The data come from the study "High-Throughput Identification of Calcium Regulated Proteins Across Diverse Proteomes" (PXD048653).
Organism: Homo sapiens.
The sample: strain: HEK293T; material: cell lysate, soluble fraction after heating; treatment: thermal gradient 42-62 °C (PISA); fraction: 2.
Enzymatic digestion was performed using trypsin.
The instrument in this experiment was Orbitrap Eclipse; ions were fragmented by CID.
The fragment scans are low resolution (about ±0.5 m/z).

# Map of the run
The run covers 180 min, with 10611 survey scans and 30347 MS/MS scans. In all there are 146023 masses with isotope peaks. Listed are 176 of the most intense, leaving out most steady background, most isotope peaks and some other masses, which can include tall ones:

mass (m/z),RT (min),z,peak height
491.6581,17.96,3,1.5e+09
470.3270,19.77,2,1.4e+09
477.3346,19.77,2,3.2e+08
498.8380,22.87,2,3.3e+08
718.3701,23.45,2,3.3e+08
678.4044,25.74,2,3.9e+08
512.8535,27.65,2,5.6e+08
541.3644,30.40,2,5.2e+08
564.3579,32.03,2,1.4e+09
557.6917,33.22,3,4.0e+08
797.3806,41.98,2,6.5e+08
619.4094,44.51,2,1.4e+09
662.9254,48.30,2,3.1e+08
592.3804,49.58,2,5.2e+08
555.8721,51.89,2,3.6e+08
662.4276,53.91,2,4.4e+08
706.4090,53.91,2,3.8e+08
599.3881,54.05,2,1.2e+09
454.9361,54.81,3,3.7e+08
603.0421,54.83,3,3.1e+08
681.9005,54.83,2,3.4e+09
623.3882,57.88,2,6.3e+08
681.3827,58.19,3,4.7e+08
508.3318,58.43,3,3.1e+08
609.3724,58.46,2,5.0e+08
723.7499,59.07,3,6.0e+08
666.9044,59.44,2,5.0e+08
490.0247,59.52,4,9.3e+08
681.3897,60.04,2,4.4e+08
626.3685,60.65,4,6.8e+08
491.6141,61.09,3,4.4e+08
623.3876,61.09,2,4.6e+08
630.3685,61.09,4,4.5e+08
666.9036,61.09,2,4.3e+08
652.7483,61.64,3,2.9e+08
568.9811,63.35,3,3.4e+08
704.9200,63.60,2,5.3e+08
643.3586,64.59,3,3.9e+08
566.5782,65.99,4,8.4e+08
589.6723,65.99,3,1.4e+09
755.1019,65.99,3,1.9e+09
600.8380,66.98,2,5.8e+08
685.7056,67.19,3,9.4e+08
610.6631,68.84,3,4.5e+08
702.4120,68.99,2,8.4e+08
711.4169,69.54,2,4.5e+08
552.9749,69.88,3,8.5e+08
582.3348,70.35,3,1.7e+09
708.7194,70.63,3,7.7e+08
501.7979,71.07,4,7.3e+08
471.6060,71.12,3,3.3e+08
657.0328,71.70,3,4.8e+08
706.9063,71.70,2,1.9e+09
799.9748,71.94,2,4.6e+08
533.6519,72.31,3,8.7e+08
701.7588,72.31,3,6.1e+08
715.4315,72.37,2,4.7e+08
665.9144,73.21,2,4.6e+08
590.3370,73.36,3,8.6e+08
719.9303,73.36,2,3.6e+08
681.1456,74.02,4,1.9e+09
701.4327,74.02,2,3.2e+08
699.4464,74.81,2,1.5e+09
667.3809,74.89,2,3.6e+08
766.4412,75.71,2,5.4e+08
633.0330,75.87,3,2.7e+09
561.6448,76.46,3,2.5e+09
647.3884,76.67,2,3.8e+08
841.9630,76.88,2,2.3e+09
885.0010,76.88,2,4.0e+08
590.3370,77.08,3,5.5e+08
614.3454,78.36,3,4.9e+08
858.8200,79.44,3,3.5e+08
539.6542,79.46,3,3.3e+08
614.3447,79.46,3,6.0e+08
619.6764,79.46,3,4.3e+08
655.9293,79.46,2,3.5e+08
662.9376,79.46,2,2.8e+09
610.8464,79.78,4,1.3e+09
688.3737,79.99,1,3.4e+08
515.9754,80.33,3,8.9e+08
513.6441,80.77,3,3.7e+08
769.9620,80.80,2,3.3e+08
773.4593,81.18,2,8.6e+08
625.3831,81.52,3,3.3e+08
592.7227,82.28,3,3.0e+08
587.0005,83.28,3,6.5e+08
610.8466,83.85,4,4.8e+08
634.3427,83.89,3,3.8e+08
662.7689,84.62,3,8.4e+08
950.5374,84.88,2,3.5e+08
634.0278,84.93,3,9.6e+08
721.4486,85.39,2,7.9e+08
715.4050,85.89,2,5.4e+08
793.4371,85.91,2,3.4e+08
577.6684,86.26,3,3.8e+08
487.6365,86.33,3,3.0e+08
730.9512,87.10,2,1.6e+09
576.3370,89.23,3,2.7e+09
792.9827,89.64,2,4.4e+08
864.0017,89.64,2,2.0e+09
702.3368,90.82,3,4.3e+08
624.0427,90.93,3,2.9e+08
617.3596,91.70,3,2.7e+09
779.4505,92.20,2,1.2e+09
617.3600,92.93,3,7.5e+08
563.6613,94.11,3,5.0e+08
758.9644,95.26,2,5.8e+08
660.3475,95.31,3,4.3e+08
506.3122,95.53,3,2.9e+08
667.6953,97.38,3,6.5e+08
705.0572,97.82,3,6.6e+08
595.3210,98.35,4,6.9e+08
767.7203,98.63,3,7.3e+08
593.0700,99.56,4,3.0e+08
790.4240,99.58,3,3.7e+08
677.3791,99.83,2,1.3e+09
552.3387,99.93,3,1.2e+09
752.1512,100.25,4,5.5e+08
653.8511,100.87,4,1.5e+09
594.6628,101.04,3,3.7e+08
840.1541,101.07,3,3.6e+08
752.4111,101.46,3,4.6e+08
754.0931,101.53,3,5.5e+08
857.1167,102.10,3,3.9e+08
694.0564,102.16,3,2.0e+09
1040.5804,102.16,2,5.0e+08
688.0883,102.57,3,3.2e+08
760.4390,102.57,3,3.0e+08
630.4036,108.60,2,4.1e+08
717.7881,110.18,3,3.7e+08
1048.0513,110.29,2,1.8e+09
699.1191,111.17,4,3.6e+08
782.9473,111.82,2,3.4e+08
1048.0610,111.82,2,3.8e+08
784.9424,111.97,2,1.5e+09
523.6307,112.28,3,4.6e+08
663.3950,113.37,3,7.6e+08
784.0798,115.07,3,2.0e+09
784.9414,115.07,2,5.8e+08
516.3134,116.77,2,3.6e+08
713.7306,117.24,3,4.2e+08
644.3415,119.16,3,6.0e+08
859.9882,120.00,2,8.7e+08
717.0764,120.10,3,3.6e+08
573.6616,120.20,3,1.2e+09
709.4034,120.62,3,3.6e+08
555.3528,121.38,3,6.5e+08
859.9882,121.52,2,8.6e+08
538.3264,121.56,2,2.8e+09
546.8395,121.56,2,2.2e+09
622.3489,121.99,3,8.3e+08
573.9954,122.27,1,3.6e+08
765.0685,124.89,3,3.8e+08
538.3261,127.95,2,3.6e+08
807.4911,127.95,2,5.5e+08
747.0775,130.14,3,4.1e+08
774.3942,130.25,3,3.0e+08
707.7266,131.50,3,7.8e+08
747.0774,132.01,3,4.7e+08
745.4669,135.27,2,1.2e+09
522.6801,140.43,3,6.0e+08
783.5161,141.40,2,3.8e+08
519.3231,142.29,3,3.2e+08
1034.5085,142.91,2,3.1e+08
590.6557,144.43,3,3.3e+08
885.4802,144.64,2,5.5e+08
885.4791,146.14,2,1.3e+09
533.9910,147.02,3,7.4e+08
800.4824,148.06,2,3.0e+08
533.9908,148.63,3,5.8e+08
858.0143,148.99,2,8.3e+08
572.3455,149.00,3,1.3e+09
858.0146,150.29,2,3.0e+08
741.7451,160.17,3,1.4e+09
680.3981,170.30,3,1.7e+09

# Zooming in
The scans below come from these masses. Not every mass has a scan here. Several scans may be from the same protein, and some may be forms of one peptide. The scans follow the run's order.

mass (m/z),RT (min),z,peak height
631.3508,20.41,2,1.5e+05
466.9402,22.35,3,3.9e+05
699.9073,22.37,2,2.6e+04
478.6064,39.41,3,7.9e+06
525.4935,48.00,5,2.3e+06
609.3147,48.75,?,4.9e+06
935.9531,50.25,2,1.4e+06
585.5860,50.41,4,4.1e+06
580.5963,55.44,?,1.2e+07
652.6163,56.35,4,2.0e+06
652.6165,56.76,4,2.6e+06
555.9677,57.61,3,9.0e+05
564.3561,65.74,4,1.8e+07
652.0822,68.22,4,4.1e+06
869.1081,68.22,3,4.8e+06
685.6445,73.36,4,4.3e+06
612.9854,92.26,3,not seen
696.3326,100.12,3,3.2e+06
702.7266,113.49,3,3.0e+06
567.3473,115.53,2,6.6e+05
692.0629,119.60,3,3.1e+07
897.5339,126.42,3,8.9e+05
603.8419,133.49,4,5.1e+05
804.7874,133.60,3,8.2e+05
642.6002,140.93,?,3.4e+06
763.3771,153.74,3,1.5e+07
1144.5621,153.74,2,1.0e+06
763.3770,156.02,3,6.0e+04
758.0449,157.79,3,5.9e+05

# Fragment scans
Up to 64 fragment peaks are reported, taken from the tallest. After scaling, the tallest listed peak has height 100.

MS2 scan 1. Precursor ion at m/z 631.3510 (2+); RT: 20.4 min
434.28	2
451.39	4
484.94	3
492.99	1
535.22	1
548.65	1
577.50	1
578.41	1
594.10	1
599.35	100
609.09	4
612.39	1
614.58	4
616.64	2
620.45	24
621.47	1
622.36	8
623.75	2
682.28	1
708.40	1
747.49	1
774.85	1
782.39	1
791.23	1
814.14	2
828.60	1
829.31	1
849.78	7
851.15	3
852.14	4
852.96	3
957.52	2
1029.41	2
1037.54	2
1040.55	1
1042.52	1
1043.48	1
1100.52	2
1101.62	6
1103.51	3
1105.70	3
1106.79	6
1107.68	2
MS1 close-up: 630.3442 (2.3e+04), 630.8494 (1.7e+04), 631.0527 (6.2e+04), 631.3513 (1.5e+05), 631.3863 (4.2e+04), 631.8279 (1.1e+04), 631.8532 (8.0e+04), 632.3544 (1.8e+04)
Peak annotations: none
Best match: no reliable match

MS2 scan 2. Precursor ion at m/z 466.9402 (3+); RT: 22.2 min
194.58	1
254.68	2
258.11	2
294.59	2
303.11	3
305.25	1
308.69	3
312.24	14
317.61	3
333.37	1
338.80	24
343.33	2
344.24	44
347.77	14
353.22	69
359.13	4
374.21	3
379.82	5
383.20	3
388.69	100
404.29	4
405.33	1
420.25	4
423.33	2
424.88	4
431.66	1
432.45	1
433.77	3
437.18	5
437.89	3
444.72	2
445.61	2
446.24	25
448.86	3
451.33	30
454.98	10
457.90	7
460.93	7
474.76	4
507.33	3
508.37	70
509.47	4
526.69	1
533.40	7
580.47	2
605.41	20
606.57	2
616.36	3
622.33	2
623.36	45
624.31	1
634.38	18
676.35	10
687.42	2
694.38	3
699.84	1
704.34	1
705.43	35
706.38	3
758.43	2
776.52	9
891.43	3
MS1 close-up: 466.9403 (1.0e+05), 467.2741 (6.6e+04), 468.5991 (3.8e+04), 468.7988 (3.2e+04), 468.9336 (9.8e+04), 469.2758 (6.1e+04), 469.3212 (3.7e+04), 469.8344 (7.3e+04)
Peak annotations: 451.33: y1 +K(tmtpro), 508.37: y2 +G, 623.36: y3 +D, 312.24: y3++, 694.38: y4 +A, 347.77: y4++, 383.20: y5++ +A, 433.77: y6++ +T, 404.29: b1 +(tmtpro)-V, 533.40: b2 +E, 634.38: b3 +T, 705.43: b4 +A, 353.22: b4++, 776.52: b5 +A, 388.69: b5++, 891.43: b6 +D, 446.24: b6++, 474.76: b7++ +G, 605.41: y3-H2O, 676.35: y4-H2O, 338.80: y4-H2O++, 616.36: b3-H2O, 687.42: b4-H2O, 344.24: b4-H2O++, 758.43: b5-H2O, 379.82: b5-H2O++, 405.33: b1 iso1, 509.47: y2 iso1, 606.57: y3-H2O iso1, 624.31: y3 iso1, 706.38: b4 iso1
Best match: (tmtpro)-VETAADGK(tmtpro)
Certainty: 0.99
Protein: General transcription factor IIE subunit 1 (GTF2E1, P29083)

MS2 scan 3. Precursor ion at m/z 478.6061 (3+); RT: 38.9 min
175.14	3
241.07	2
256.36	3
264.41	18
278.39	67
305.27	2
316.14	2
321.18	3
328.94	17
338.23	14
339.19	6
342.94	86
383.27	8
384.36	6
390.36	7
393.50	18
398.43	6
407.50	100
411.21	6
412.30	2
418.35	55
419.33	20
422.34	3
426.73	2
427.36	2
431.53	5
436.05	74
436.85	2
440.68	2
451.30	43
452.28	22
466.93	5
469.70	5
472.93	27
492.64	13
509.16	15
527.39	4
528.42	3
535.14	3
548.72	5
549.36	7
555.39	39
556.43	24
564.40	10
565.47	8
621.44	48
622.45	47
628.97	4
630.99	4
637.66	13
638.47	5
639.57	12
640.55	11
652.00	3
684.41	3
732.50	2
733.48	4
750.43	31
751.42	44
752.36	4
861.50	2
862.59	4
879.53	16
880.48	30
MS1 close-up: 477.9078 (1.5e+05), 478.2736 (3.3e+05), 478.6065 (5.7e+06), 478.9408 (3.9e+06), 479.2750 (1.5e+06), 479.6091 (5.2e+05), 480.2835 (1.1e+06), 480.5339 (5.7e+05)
Peak annotations: 175.14: y1 +R, 338.23: y2 +Y, 451.30: y3 +I, 564.40: y4 +I, 621.44: y5 +G, 750.43: y6 +E, 879.53: y7 +E, 509.16: y8++ +H, 418.35: b1 +(tmtpro)-L, 555.39: b2 +H, 278.39: b2++, 684.41: b3 +E, 342.94: b3++, 407.50: b4++ +E, 436.05: b5++ +G, 492.64: b6++ +I, 321.18: y2-NH3, 733.48: y6-NH3, 861.50: y7-H2O, 390.36: a1, 527.39: a2, 472.93: prec-H2O+++, 419.33: b1 iso1
Best match: (tmtpro)-LHEEGIIYR
Certainty: 0.99
Protein: Valine--tRNA ligase (VARS1, P26640)

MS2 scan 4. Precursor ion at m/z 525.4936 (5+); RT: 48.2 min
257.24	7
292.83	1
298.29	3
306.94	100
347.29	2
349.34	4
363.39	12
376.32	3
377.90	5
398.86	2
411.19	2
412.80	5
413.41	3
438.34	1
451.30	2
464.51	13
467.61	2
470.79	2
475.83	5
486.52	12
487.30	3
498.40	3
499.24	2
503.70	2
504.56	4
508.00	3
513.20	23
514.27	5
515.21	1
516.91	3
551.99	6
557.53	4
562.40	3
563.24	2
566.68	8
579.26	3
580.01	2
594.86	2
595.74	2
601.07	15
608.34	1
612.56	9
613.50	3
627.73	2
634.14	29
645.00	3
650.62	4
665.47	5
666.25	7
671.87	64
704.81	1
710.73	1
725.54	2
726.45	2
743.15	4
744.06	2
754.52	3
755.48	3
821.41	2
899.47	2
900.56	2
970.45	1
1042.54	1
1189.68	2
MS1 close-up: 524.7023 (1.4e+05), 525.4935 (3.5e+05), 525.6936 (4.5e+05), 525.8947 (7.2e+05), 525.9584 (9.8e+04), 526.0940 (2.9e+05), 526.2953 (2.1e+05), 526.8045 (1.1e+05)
Peak annotations: 464.51: y8++, 601.07: y16+++, 634.14: y17+++ +V, 376.32: b1 +(tmtpro)-A, 257.24: b2++ +H, 725.54: b4 +VI, 363.39: b4++, 486.52: b6++ +VM(ox), 557.53: b8++ +AA, 566.68: b13+++, 306.94: b3++ or y5++, 513.20: b2 or b7-H2O++, 612.56: y5 or b3
Best match: (tmtpro)-AHVIVM(ox)AATN(deam)RPNSIDPALRR
Certainty: 0.50
Could also be: (tmtpro)-AHVIVM(ox)AATNRPN(deam)SIDPALRR (0.20)
Too few site-determining ions to place the modification firmly.
Protein: Transitional endoplasmic reticulum ATPase (VCP, P55072), if the peptide is right

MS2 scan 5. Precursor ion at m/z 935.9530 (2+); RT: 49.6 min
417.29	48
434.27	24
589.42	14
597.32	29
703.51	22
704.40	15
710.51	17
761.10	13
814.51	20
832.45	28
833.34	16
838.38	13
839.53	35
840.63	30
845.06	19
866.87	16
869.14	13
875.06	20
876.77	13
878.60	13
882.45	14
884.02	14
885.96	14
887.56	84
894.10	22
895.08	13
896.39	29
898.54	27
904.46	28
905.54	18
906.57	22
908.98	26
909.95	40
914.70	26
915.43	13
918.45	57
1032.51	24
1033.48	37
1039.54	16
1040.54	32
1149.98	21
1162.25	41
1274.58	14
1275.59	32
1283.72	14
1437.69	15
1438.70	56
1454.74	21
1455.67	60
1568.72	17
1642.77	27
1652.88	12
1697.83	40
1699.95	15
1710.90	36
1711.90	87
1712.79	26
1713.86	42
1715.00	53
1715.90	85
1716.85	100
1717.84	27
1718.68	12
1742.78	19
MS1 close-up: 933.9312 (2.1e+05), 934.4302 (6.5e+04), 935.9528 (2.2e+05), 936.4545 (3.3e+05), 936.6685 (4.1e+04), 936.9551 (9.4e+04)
Peak annotations: 417.29: y3 +LER, 589.42: y5 +GD, 703.51: y6 +N, 832.45: y7 +E, 1032.51: y9 +AE, 1274.58: y11 +LE, 1437.69: y12 +Y, 434.27: b1 +(tmtpro)-E, 597.32: b2 +Y, 710.51: b3 +L, 839.53: b4 +E, 1039.54: b6 +AE, 1454.74: b10, 814.51: y7-H2O, 882.45: a5, 833.34: y7 iso1
Best match: (tmtpro)-EYLEAEENGDLER
Certainty: 0.90
Protein: Splicing factor ESS-2 homolog (ESS2, Q96DF8)

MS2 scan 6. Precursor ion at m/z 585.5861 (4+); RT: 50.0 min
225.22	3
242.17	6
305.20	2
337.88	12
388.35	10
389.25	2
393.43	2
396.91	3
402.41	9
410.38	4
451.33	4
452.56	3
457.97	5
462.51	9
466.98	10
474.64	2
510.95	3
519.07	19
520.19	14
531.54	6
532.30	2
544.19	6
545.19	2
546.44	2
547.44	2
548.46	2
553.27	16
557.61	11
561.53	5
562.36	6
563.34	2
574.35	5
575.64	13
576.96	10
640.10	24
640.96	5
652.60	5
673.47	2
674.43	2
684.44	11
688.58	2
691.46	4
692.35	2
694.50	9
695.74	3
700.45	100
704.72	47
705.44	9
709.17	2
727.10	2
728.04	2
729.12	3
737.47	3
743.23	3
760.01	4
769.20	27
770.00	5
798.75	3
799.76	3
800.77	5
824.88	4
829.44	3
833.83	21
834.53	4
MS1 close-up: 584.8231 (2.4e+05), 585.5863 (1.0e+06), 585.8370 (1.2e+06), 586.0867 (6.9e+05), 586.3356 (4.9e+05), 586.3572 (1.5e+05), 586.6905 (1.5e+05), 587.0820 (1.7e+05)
Peak annotations: 462.51: y5++, 519.07: y6++ +L, 575.64: y7++ +I, 640.10: y8++ +E, 704.72: y9++ +E, 769.20: y10++ +E, 833.83: y11++ +E, 242.17: b2 +IQ, 337.88: b3++ +K(tmtpro), 402.41: b4++ +E, 466.98: b5++ +E
Best match: IQK(tmtpro)EEEEILMANK(tmtpro)R
Certainty: 0.99
Protein: Angiomotin (AMOT, Q4VCS5)

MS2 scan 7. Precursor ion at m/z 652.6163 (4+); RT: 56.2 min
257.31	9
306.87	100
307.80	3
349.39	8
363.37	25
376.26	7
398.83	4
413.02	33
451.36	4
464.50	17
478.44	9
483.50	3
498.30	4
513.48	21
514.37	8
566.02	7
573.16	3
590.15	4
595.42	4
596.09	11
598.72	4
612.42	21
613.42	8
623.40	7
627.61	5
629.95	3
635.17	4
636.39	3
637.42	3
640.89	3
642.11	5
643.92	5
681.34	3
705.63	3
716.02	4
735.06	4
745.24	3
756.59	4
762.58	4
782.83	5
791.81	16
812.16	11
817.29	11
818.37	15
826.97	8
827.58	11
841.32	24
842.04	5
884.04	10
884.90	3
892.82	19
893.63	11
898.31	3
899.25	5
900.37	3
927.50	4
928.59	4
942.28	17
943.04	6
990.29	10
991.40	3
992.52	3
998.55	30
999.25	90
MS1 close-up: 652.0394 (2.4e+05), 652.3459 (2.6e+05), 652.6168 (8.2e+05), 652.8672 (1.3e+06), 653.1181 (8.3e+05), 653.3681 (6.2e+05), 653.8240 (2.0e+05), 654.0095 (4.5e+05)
Peak annotations: 927.50: y8, 464.50: y8++, 705.63: y12++, 791.81: y14++ +AT, 826.97: y15++ +A, 892.82: y16++ +M, 942.28: y17++ +V, 376.26: b1 +(tmtpro)-A, 513.48: b2 +H, 257.31: b2++, 363.37: b4++ +VI, 413.02: b5++ +V, 478.44: b6++ +M, 735.06: b11++, 841.32: b13++ +PN(deam), 812.16: b20+++, 306.87: b3++ or y5++, 612.42: y5 or b3, 998.55: y18++ or b16++, 514.37: b2 iso1
Best match: (tmtpro)-AHVIVMAATNRPN(deam)SIDPALRR
Certainty: 0.85
Could also be: (tmtpro)-AHVIVMAATN(deam)RPNSIDPALRR (0.05)
Too few site-determining ions to place the modification firmly.
Protein: Transitional endoplasmic reticulum ATPase (VCP, P55072)

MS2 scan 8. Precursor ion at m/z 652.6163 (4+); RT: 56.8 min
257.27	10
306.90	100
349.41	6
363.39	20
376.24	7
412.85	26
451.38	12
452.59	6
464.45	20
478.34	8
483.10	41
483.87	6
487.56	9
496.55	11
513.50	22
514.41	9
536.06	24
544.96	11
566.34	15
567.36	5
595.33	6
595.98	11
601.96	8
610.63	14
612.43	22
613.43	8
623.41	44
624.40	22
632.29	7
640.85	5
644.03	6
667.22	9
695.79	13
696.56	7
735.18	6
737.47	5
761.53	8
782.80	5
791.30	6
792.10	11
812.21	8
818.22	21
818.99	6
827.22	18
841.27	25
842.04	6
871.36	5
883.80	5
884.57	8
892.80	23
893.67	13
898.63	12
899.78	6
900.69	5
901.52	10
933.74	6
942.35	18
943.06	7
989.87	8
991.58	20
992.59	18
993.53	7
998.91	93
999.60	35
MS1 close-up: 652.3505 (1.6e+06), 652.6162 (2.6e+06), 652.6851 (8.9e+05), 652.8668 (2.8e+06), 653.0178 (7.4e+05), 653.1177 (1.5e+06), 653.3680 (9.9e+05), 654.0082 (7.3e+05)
Same precursor as scan 7. The peaks in common include that scan's b5++, b6++, b11++, b13++, y8++, y15++, y16++ and y17++.
Peak annotations: 464.45: y8++, 827.22: y15++, 892.80: y16++ +M, 942.35: y17++ +V, 376.24: b1 +(tmtpro)-A, 513.50: b2 +H, 257.27: b2++, 363.39: b4++ +VI, 412.85: b5++ +V, 478.34: b6++ +M, 735.18: b11++, 841.27: b13++ +PN(deam), 884.57: b14++ +S, 306.90: b3++ or y5++, 612.43: y5 or b3, 998.91: y18++ or b16++, 514.41: b2 iso1
Best match: (tmtpro)-AHVIVMAATNRPN(deam)SIDPALRR
Certainty: 0.65
Could also be: (tmtpro)-AHVIVMAATN(deam)RPNSIDPALRR (0.30)
Too few site-determining ions to place the modification firmly.
Protein: Transitional endoplasmic reticulum ATPase (VCP, P55072)

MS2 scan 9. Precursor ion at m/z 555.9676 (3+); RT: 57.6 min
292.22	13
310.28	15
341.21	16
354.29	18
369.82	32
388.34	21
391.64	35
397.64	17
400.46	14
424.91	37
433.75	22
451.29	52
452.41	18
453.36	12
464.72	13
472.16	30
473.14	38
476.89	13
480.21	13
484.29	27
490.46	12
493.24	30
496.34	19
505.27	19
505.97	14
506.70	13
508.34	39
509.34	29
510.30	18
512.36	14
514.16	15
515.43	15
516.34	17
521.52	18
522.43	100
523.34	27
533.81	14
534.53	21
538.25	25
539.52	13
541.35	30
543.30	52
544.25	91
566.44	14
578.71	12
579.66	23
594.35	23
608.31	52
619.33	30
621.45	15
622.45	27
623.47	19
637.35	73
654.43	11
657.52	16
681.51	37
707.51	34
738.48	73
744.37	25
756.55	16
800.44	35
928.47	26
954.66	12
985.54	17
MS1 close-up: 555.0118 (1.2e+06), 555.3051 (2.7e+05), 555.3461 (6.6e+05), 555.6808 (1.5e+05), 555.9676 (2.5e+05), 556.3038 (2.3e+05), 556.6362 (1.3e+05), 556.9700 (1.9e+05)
Peak annotations: 543.30: y5, 657.52: y6 +N, 744.37: y7 +S, 480.21: y9++ +SQ, 594.35: b2 +(tmtpro)-W(diox)A, 707.51: b3 +L, 505.27: b6++ +SQS, 654.43: b9++ +NPS, 566.44: a2
Best match: (tmtpro)-W(diox)ALSQSNPSALR
Certainty: 0.40
Protein: Transitional endoplasmic reticulum ATPase (VCP, P55072), if the peptide is right

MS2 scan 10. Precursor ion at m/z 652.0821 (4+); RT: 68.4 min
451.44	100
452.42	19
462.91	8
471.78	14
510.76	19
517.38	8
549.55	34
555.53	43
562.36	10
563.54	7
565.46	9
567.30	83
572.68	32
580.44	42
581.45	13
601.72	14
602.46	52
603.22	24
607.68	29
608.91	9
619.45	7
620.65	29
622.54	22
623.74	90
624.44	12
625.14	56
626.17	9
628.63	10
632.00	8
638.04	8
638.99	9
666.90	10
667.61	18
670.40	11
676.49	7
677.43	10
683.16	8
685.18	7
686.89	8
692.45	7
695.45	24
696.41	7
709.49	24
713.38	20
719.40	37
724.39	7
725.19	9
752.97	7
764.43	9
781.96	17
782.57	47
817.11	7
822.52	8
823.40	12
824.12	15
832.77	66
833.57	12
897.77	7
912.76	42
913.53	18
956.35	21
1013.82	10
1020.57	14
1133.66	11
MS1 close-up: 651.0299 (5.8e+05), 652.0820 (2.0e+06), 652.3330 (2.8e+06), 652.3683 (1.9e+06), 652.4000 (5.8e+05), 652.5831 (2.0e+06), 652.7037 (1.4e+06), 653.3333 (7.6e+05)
Peak annotations: 451.44: y1 +K(tmtpro), 580.44: y2 +E, 695.45: y3 +D, 782.57: y4 +S, 471.78: y5++ +C(cam), 517.38: b6++, 567.30: b7++ +V, 623.74: b8++ +L, 666.90: b9++ +S, 724.39: b10++ +D, 781.96: b11++ +D, 832.77: b12++ +T, 912.76: b13++ +C(cam), 956.35: b14++ +S, 1013.82: b15++ +D, 677.43: y3-H2O, 764.43: y4-H2O, 562.36: a2 or y2-H2O, 452.42: y1 iso1, 581.45: y2 iso1, 696.41: y3 iso1
Best match: (tmtpro)-REAVC(cam)IVLSDDTC(cam)SDEK(tmtpro)
Certainty: 0.99
Protein: Transitional endoplasmic reticulum ATPase (VCP, P55072)

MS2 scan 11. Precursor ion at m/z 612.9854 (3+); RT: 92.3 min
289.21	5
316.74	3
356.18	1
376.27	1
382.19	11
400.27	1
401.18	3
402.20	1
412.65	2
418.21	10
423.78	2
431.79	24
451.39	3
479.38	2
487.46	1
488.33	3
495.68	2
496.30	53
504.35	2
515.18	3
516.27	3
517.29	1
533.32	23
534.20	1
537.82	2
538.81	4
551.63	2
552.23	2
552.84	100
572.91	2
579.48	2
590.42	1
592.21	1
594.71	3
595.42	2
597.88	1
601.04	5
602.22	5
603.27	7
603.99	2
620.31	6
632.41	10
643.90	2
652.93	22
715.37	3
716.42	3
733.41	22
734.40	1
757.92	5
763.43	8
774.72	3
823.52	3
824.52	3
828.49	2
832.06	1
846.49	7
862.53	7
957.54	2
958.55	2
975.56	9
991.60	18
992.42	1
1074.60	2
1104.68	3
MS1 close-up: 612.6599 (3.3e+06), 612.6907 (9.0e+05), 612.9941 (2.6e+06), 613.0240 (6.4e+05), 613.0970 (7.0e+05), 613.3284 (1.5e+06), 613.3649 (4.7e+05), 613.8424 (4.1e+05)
Peak annotations: 289.21: y2 +NR, 418.21: y3 +E, 533.32: y4 +D, 620.31: y5 +S, 733.41: y6 +L, 846.49: y7 +I, 423.78: y7++, 975.56: y8 +E, 488.33: y8++, 1074.60: y9 +V, 537.82: y9++, 632.41: b3 +(tmtpro)-AQQ, 763.43: b4 +M, 382.19: b4++, 862.53: b5 +V, 431.79: b5++, 991.60: b6 +E, 496.30: b6++, 1104.68: b7 +I, 552.84: b7++, 652.93: b9++ +LS, 401.18: y3-NH3, 515.18: y4-H2O, 602.22: y5-H2O, 715.37: y6-H2O, 643.90: b9-H2O++, 534.20: y4 iso1, 734.40: y6 iso1, 992.42: b6 iso1
Best match: (tmtpro)-AQQMVEILSDENR
Certainty: 0.99
Protein: Angiomotin (AMOT, Q4VCS5)

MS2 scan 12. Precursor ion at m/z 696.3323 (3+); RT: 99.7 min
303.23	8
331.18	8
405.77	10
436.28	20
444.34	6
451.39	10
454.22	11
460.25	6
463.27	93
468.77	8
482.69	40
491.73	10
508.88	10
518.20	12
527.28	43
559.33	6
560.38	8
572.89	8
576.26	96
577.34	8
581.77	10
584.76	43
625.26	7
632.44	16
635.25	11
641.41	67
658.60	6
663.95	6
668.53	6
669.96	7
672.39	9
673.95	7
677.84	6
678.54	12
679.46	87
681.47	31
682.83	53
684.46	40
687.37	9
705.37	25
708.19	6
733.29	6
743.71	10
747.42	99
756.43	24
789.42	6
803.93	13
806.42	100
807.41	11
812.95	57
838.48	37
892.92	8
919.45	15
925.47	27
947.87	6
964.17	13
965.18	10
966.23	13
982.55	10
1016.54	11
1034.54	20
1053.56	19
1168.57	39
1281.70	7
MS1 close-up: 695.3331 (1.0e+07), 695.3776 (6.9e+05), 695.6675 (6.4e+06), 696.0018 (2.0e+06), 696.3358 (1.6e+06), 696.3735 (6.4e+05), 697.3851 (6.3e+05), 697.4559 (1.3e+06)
Peak annotations: 303.23: y2 +QR, 463.27: y3 +C(cam), 576.26: y4 +I, 705.37: y5 +E, 806.42: y6 +T, 919.45: y7 +L, 460.25: y7++, 1034.54: y8 +D, 581.77: y10++ +GA, 625.26: y11++ +S, 436.28: b1 +(tmtpro)-M, 838.48: b5, 925.47: b6 +S, 982.55: b7 +G, 491.73: b7++, 1053.56: b8 +A, 527.28: b8++, 1168.57: b9 +D, 584.76: b9++, 1281.70: b10 +L, 641.41: b10++, 756.43: b12++ +TE, 812.95: b13++ +I, 892.92: b14++ +C(cam), 559.33: y4-NH3, 687.37: y5-H2O, 789.42: y6-NH3, 1016.54: y8-H2O, 508.88: y8-H2O++, 572.89: y10-H2O++, 632.44: b10-H2O++, 682.83: b11-H2O++, 747.42: b12-H2O++, 803.93: b13-H2O++, 518.20: y8++ or b8-H2O++, 577.34: y4 iso1, 807.41: y6 iso1
Best match: (tmtpro)-MTN(-nh3)GFSGADLTEIC(cam)QR
Certainty: 0.70
Protein: Transitional endoplasmic reticulum ATPase (VCP, P55072), if the peptide is right

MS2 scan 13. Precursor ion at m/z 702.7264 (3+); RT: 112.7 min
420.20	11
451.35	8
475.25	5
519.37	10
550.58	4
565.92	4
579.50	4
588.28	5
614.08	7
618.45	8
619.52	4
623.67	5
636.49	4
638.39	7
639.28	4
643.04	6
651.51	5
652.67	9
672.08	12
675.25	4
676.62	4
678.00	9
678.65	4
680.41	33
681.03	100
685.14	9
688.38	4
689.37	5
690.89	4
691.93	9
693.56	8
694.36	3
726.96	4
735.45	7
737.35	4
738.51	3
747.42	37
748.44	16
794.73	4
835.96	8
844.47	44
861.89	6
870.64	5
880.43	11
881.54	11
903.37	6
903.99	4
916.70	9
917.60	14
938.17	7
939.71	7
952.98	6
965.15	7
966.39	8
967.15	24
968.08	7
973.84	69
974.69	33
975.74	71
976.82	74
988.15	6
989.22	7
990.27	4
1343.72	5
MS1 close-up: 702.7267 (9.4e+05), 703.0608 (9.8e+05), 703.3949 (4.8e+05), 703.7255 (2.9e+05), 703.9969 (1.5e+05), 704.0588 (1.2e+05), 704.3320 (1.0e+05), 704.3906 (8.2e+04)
Peak annotations: 880.43: y6, 680.41: y10++, 420.20: b1 +(tmtpro)-D, 519.37: b2 +V, 618.45: b3 +V, 747.42: b4 +E, 844.47: b5 +P, 614.08: b8++ +LLR, 966.39: b13++, 672.08: y10-NH3++, 619.52: b3 iso1, 748.44: b4 iso1
Best match: (tmtpro)-DVVEPLLRPQW(diox)YVR
Certainty: 0.80
Protein: Valine--tRNA ligase (VARS1, P26640), if the peptide is right

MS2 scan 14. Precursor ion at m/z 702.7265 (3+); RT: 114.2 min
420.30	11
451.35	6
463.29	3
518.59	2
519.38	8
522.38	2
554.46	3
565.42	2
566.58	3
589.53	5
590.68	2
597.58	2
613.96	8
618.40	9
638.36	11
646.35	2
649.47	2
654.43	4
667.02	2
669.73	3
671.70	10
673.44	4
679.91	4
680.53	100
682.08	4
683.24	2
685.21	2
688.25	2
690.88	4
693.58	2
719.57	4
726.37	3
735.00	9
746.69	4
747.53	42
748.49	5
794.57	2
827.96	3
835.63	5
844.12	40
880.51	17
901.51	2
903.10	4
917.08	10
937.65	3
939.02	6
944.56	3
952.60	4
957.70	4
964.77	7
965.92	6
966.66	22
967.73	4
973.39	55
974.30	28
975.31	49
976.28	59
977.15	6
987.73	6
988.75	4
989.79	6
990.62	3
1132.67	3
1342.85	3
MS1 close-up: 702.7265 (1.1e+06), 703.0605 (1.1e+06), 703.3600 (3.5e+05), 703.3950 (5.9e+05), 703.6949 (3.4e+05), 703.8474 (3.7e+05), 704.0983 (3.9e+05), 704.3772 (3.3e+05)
Peak annotations: 880.51: y6, 680.53: y10++, 794.57: y12++ +VE, 844.12: y13++ +V, 420.30: b1 +(tmtpro)-D, 519.38: b2 +V, 618.40: b3 +V, 747.53: b4 +E, 613.96: b8++, 917.08: b12++, 966.66: b13++ +V, 638.36: y4-NH3, 1132.67: y8-NH3, 748.49: b4 iso1
Best match: (tmtpro)-DVVEPLLRPQW(diox)YVR
Certainty: 0.90
Protein: Valine--tRNA ligase (VARS1, P26640)

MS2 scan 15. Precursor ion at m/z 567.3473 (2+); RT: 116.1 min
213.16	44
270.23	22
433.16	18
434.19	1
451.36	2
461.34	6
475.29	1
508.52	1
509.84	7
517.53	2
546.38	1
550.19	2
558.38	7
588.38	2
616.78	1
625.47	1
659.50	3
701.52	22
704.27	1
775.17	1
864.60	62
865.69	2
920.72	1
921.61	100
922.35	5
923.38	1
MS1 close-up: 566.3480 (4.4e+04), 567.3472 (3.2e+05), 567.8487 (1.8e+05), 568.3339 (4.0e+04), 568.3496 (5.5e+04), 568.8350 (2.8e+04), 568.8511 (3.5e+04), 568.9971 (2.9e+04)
Peak annotations: 213.16: y2 +PP, 270.23: y3 +G, 433.16: y4 +Y, 659.50: y6 +LL, 588.38: b3 +(tmtpro)-GIL, 701.52: b4 +L, 864.60: b5 +Y, 921.61: b6 +G, 558.38: prec-H2O++, 434.19: y4 iso1, 865.69: b5 iso1
Best match: (tmtpro)-GILLYGPP
Certainty: 0.98
Protein: Transitional endoplasmic reticulum ATPase (VCP, P55072) (or a close relative)

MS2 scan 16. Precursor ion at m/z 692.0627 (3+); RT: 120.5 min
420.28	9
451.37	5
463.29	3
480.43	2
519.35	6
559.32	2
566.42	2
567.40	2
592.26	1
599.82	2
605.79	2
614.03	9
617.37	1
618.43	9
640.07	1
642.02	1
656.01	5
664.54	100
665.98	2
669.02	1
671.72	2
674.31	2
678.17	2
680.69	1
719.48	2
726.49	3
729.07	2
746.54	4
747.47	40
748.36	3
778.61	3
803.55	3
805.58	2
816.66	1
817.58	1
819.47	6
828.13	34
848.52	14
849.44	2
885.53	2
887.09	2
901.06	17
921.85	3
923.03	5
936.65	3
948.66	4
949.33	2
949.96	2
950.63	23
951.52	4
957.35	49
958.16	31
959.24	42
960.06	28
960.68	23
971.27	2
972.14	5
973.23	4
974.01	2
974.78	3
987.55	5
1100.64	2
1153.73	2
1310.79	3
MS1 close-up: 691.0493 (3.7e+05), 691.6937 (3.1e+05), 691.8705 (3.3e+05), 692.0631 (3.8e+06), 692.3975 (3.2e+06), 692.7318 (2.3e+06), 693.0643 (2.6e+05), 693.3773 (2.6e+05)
Compared with scan 14, the neutral mass is about 31.99 Da lighter. The peaks in common include scan 14's b1, b2, b3, b4 and b8++. Shifted by that mass, divided by the ion's charge: scan 14's b12++ to 901.06, b13++ to 950.63, y6 to 848.52, y10++ to 664.54, y12++ to 778.61.
Peak annotations: 848.52: y6, 664.54: y10++, 729.07: y11++ +E, 778.61: y12++ +V, 828.13: y13++ +V, 420.28: b1 +(tmtpro)-D, 519.35: b2 +V, 618.43: b3 +V, 747.47: b4 +E, 614.03: b8++, 726.49: b10++ +PQ, 901.06: b12++ +WY, 950.63: b13++ +V, 987.55: y7-NH3, 1100.64: y8-NH3, 1310.79: y10-NH3, 719.48: a4, 748.36: b4 iso1, 849.44: y6 iso1
Best match: (tmtpro)-DVVEPLLRPQWYVR
Certainty: 0.99
Protein: Valine--tRNA ligase (VARS1, P26640)

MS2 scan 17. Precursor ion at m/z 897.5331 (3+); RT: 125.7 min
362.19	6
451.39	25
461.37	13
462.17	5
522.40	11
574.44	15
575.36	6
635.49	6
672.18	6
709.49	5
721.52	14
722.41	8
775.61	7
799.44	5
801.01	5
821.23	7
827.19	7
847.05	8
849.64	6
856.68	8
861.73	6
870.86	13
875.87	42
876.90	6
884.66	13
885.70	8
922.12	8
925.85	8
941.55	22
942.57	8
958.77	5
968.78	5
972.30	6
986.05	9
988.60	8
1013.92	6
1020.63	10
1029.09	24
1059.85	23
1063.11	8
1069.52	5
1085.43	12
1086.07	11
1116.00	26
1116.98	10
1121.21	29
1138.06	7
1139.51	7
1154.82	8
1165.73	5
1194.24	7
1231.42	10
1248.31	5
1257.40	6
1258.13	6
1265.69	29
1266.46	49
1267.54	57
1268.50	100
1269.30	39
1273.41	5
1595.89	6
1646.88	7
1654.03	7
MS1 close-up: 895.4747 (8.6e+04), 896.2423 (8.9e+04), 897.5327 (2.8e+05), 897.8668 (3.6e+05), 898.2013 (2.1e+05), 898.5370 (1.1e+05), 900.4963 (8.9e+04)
Peak annotations: 451.39: y1 +K(tmtpro), 522.40: y2 +A, 635.49: y3 +L, 849.64: y5 +TL, 827.19: y10++, 875.87: y11++ +P, 986.05: y13++ +YG, 1116.00: y15++ +LF, 362.19: b1 +(tmtpro)-G, 461.37: b2 +V, 574.44: b3 +L, 721.52: b4 +F, 884.66: b5 +Y, 941.55: b6 +G, 972.30: b13++, 1085.43: b15++ +LL, 1020.63: b7-H2O, 856.68: a5, 462.17: b2 iso1, 575.36: b3 iso1, 722.41: b4 iso1, 885.70: b5 iso1, 942.57: b6 iso1
Best match: (tmtpro)-GVLFYGPPGC(cam)GK(tmtpro)TLLAK(tmtpro)
Certainty: 0.99
Protein: Transitional endoplasmic reticulum ATPase (VCP, P55072)

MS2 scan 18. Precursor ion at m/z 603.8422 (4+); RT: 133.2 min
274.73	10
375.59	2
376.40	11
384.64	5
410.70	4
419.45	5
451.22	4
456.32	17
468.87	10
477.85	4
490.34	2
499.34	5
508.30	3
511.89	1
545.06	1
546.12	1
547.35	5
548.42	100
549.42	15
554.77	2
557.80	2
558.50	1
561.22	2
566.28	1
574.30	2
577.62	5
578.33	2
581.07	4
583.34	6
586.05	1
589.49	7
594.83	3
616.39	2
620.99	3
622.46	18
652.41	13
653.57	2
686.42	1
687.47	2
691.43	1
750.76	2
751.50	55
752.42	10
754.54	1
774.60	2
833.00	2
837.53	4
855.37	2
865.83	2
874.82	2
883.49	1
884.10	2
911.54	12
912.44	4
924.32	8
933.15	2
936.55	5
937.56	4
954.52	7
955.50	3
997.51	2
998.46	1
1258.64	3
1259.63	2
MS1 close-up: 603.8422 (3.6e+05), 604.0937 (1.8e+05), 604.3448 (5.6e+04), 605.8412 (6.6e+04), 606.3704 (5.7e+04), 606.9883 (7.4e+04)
Peak annotations: 451.22: y1 +K(tmtpro), 548.42: y2 +P, 274.73: y2++, 652.41: b3 +(tmtpro)-EFA, 376.40: b4++ +V, 911.54: b5 +C(cam), 456.32: b5++, 1258.64: b8 +PSY, 833.00: b12++, 933.15: b14++ +TV, 620.99: b8-H2O++, 774.60: b11-H2O++, 751.50: b4 or y11++, 549.42: y2 iso1, 653.57: b3 iso1, 912.44: b5 iso1, 1259.63: b8 iso1
Best match: (tmtpro)-EFAVC(cam)PSYPPIVTVPK(tmtpro)
Certainty: 0.90
Protein: Myotubularin-related protein 9 (MTMR9, Q96QG7)

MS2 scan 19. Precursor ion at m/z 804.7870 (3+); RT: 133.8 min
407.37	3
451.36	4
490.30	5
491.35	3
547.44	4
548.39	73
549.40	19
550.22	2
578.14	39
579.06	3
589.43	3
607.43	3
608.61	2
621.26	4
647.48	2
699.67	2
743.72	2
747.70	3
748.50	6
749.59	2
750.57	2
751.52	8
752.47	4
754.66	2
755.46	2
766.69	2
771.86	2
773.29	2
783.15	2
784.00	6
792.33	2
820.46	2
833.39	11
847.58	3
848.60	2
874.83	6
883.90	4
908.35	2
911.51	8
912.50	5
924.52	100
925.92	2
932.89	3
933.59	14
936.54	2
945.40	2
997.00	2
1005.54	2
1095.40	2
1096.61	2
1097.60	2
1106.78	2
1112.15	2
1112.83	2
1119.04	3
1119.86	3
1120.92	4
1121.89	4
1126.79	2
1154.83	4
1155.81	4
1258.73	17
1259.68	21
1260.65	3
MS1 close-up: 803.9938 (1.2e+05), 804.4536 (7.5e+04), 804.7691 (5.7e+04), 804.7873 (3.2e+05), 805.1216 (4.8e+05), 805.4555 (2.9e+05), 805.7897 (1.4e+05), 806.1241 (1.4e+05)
Same neutral mass as scan 18, at another charge. The peaks in common include that scan's b5, b8, b12++, y1 and y2.
Peak annotations: 451.36: y1 +K(tmtpro), 548.39: y2 +P, 647.48: y3 +V, 748.50: y4 +T, 847.58: y5 +V, 1154.83: y8 +PPI, 578.14: y8++, 911.51: b5, 1258.73: b8 +PSY, 833.39: b12++, 549.40: y2 iso1, 749.59: y4 iso1, 848.60: y5 iso1, 912.50: b5 iso1
Best match: (tmtpro)-EFAVC(cam)PSYPPIVTVPK(tmtpro)
Certainty: 0.99
Protein: Myotubularin-related protein 9 (MTMR9, Q96QG7)

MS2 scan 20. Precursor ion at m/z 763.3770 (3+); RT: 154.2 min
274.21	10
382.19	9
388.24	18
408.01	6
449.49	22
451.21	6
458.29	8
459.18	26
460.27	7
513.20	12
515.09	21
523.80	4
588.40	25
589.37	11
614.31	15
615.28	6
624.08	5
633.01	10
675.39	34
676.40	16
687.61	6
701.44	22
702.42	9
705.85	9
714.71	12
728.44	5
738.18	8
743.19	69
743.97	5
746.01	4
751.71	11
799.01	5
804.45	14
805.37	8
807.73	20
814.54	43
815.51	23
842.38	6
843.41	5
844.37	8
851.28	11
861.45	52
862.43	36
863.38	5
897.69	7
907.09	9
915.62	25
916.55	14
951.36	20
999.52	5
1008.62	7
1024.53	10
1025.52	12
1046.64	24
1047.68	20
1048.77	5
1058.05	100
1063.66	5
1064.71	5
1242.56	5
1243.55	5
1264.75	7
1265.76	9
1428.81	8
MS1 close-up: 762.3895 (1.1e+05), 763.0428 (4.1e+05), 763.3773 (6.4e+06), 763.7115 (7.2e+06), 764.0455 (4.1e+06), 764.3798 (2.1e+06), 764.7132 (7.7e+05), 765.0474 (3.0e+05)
Peak annotations: 274.21: y2 +VR, 388.24: y3 +N, 459.18: y4 +A, 675.39: y6 +SE, 804.45: y7 +E, 861.45: y8 +G, 1008.62: y9 +F, 687.61: y11++ +M(ox)W(diox), 738.18: y12++ +T, 701.44: b4, 814.54: b5 +L, 458.29: b6++ +T, 714.71: b9++ +M(ox)W(diox)F, 743.19: b10++ +G, 807.73: b11++ +E, 951.36: b14++ +SEA, 844.37: y8-NH3, 897.69: b6-H2O, 588.40: y5 or b3, 851.28: y14++ or b12++, 460.27: y4 iso1, 676.40: y6 iso1, 702.42: b4 iso1, 805.37: y7 iso1, 815.51: b5 iso1, 862.43: y8 iso1
Best match: (tmtpro)-GPELLTM(ox)W(diox)FGESEANVR
Certainty: 0.90
Protein: Transitional endoplasmic reticulum ATPase (VCP, P55072)

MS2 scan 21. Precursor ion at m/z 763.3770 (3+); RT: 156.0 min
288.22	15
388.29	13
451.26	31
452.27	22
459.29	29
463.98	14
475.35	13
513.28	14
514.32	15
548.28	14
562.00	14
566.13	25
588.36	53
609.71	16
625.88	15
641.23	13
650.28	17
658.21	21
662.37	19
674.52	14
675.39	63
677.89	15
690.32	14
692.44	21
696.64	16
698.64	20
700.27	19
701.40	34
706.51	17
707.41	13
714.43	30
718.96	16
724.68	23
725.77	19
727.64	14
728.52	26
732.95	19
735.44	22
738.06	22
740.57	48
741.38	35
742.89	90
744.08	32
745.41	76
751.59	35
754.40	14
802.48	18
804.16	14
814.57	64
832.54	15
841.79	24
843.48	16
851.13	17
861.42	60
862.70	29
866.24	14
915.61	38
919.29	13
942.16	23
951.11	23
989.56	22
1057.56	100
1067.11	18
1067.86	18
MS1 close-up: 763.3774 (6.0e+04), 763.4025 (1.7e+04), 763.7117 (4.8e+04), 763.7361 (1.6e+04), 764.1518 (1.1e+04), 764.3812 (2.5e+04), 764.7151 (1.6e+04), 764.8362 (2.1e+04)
The same precursor as scan 20, but 2 min later. Shared peaks include scan 20's b5, b9++, b10++, b14++, y3, y6, y8 and y12++.
Peak annotations: 388.29: y3 +NVR, 675.39: y6 +SEA, 861.42: y8 +GE, 738.06: y12++, 701.40: b4, 814.57: b5 +L, 714.43: b9++, 742.89: b10++ +G, 951.11: b14++, 1057.56: b16++ +NV, 942.16: b14-H2O++, 459.29: y4 or b2, 588.36: y5 or b3, 851.13: b12++ or y14++
Best match: (tmtpro)-GPELLTM(ox)W(diox)FGESEANVR
Certainty: 0.90
Protein: Transitional endoplasmic reticulum ATPase (VCP, P55072)

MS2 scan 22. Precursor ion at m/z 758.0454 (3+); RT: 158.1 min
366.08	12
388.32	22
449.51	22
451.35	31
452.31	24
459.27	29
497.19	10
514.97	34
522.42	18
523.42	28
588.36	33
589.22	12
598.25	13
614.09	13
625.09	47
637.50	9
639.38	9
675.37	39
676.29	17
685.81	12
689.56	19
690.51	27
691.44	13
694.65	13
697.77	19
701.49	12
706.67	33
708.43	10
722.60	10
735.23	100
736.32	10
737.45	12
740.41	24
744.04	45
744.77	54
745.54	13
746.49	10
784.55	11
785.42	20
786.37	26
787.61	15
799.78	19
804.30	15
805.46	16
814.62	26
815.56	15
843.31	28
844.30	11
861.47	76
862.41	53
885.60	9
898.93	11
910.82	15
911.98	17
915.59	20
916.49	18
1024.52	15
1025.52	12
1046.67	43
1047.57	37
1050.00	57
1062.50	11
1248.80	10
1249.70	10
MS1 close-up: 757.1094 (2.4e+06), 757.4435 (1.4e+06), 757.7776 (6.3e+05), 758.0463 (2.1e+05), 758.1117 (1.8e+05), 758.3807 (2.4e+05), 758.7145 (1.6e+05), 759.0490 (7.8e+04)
Relative to scan 20, the neutral mass is about 15.99 Da lighter. Recurring here: scan 20's b4, b5, y3, y4, y6, y7 and y8. Moved by the same mass, divided by the ion's charge: scan 20's b9++ to 706.67, b10++ to 735.23, b11++ to 799.78.
Peak annotations: 388.32: y3 +NVR, 459.27: y4 +A, 675.37: y6 +SE, 804.30: y7 +E, 861.47: y8 +G, 614.09: y10++ +W(diox)F, 701.49: b4, 814.62: b5 +L, 915.59: b6 +T, 1046.67: b7 +M, 706.67: b9++ +W(diox)F, 735.23: b10++ +G, 799.78: b11++ +E, 1050.00: b16++, 588.36: y5 or b3, 786.37: y13++ or y7-H2O, 676.29: y6 iso1, 815.56: b5 iso1, 862.41: y8 iso1, 1047.57: b7 iso1
Best match: (tmtpro)-GPELLTMW(diox)FGESEANVR
Certainty: 0.85
Protein: Transitional endoplasmic reticulum ATPase (VCP, P55072)

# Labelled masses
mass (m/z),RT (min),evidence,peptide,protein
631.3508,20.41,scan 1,unknown,-
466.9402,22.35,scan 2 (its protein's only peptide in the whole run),(tmtpro)-VETAADGK(tmtpro),GTF2E1 (rests on one peptide)
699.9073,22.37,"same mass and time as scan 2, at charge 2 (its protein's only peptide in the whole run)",(tmtpro)-VETAADGK(tmtpro),GTF2E1 (rests on one peptide)
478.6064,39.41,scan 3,(tmtpro)-LHEEGIIYR,VARS1
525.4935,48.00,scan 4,(tmtpro)-AHVIVM(ox)AATN(deam)RPNSIDPALRR (only a guess),"VCP, if the peptide is right"
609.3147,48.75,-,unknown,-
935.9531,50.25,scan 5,(tmtpro)-EYLEAEENGDLER,ESS2
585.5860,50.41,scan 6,IQK(tmtpro)EEEEILMANK(tmtpro)R,AMOT
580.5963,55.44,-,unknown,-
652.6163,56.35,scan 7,(tmtpro)-AHVIVMAATNRPN(deam)SIDPALRR (site uncertain),VCP
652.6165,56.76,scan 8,(tmtpro)-AHVIVMAATNRPN(deam)SIDPALRR (site uncertain),VCP
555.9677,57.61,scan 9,(tmtpro)-W(diox)ALSQSNPSALR (only a guess),"VCP, if the peptide is right"
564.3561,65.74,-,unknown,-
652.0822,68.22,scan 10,(tmtpro)-REAVC(cam)IVLSDDTC(cam)SDEK(tmtpro),VCP
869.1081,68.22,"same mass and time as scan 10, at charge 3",(tmtpro)-REAVC(cam)IVLSDDTC(cam)SDEK(tmtpro),VCP
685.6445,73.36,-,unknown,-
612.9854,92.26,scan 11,(tmtpro)-AQQMVEILSDENR,AMOT
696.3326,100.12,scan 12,(tmtpro)-MTN(-nh3)GFSGADLTEIC(cam)QR (uncertain),"VCP, if the peptide is right"
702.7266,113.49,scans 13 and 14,(tmtpro)-DVVEPLLRPQW(diox)YVR,VARS1
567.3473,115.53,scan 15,(tmtpro)-GILLYGPP,VCP (or a close relative)
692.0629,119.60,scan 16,(tmtpro)-DVVEPLLRPQWYVR,VARS1
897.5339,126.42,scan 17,(tmtpro)-GVLFYGPPGC(cam)GK(tmtpro)TLLAK(tmtpro),VCP
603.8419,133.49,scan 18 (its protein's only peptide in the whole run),(tmtpro)-EFAVC(cam)PSYPPIVTVPK(tmtpro),MTMR9 (rests on one peptide)
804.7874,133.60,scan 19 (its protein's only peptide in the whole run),(tmtpro)-EFAVC(cam)PSYPPIVTVPK(tmtpro),MTMR9 (rests on one peptide)
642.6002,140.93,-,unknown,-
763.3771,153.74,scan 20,(tmtpro)-GPELLTM(ox)W(diox)FGESEANVR,VCP
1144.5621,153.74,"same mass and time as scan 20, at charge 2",(tmtpro)-GPELLTM(ox)W(diox)FGESEANVR,VCP
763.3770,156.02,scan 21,(tmtpro)-GPELLTM(ox)W(diox)FGESEANVR,VCP
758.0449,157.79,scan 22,(tmtpro)-GPELLTMW(diox)FGESEANVR,VCP

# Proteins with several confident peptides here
- Scans 3, 14 and 16: 2 peptides of Valine--tRNA ligase (VARS1, P26640). These scans cover residues 462-470 and 668-681 of its 1264 residues. Scan 13 may belong here too.
- Scans 6 and 11: 2 peptides of Angiomotin (AMOT, Q4VCS5). These scans cover residues 434-446 and 727-740 of its 1084 residues.
- Scans 7, 8, 10, 15, 17, 20, 21 and 22: 5 peptides of Transitional endoplasmic reticulum ATPase (VCP, P55072). These scans cover residues 65-81, 240-247, 339-359, 513-529 and 544-560 of its 806 residues. 1 of the peptides could also come from a close relative. Scans 4, 9 and 12 may belong here too.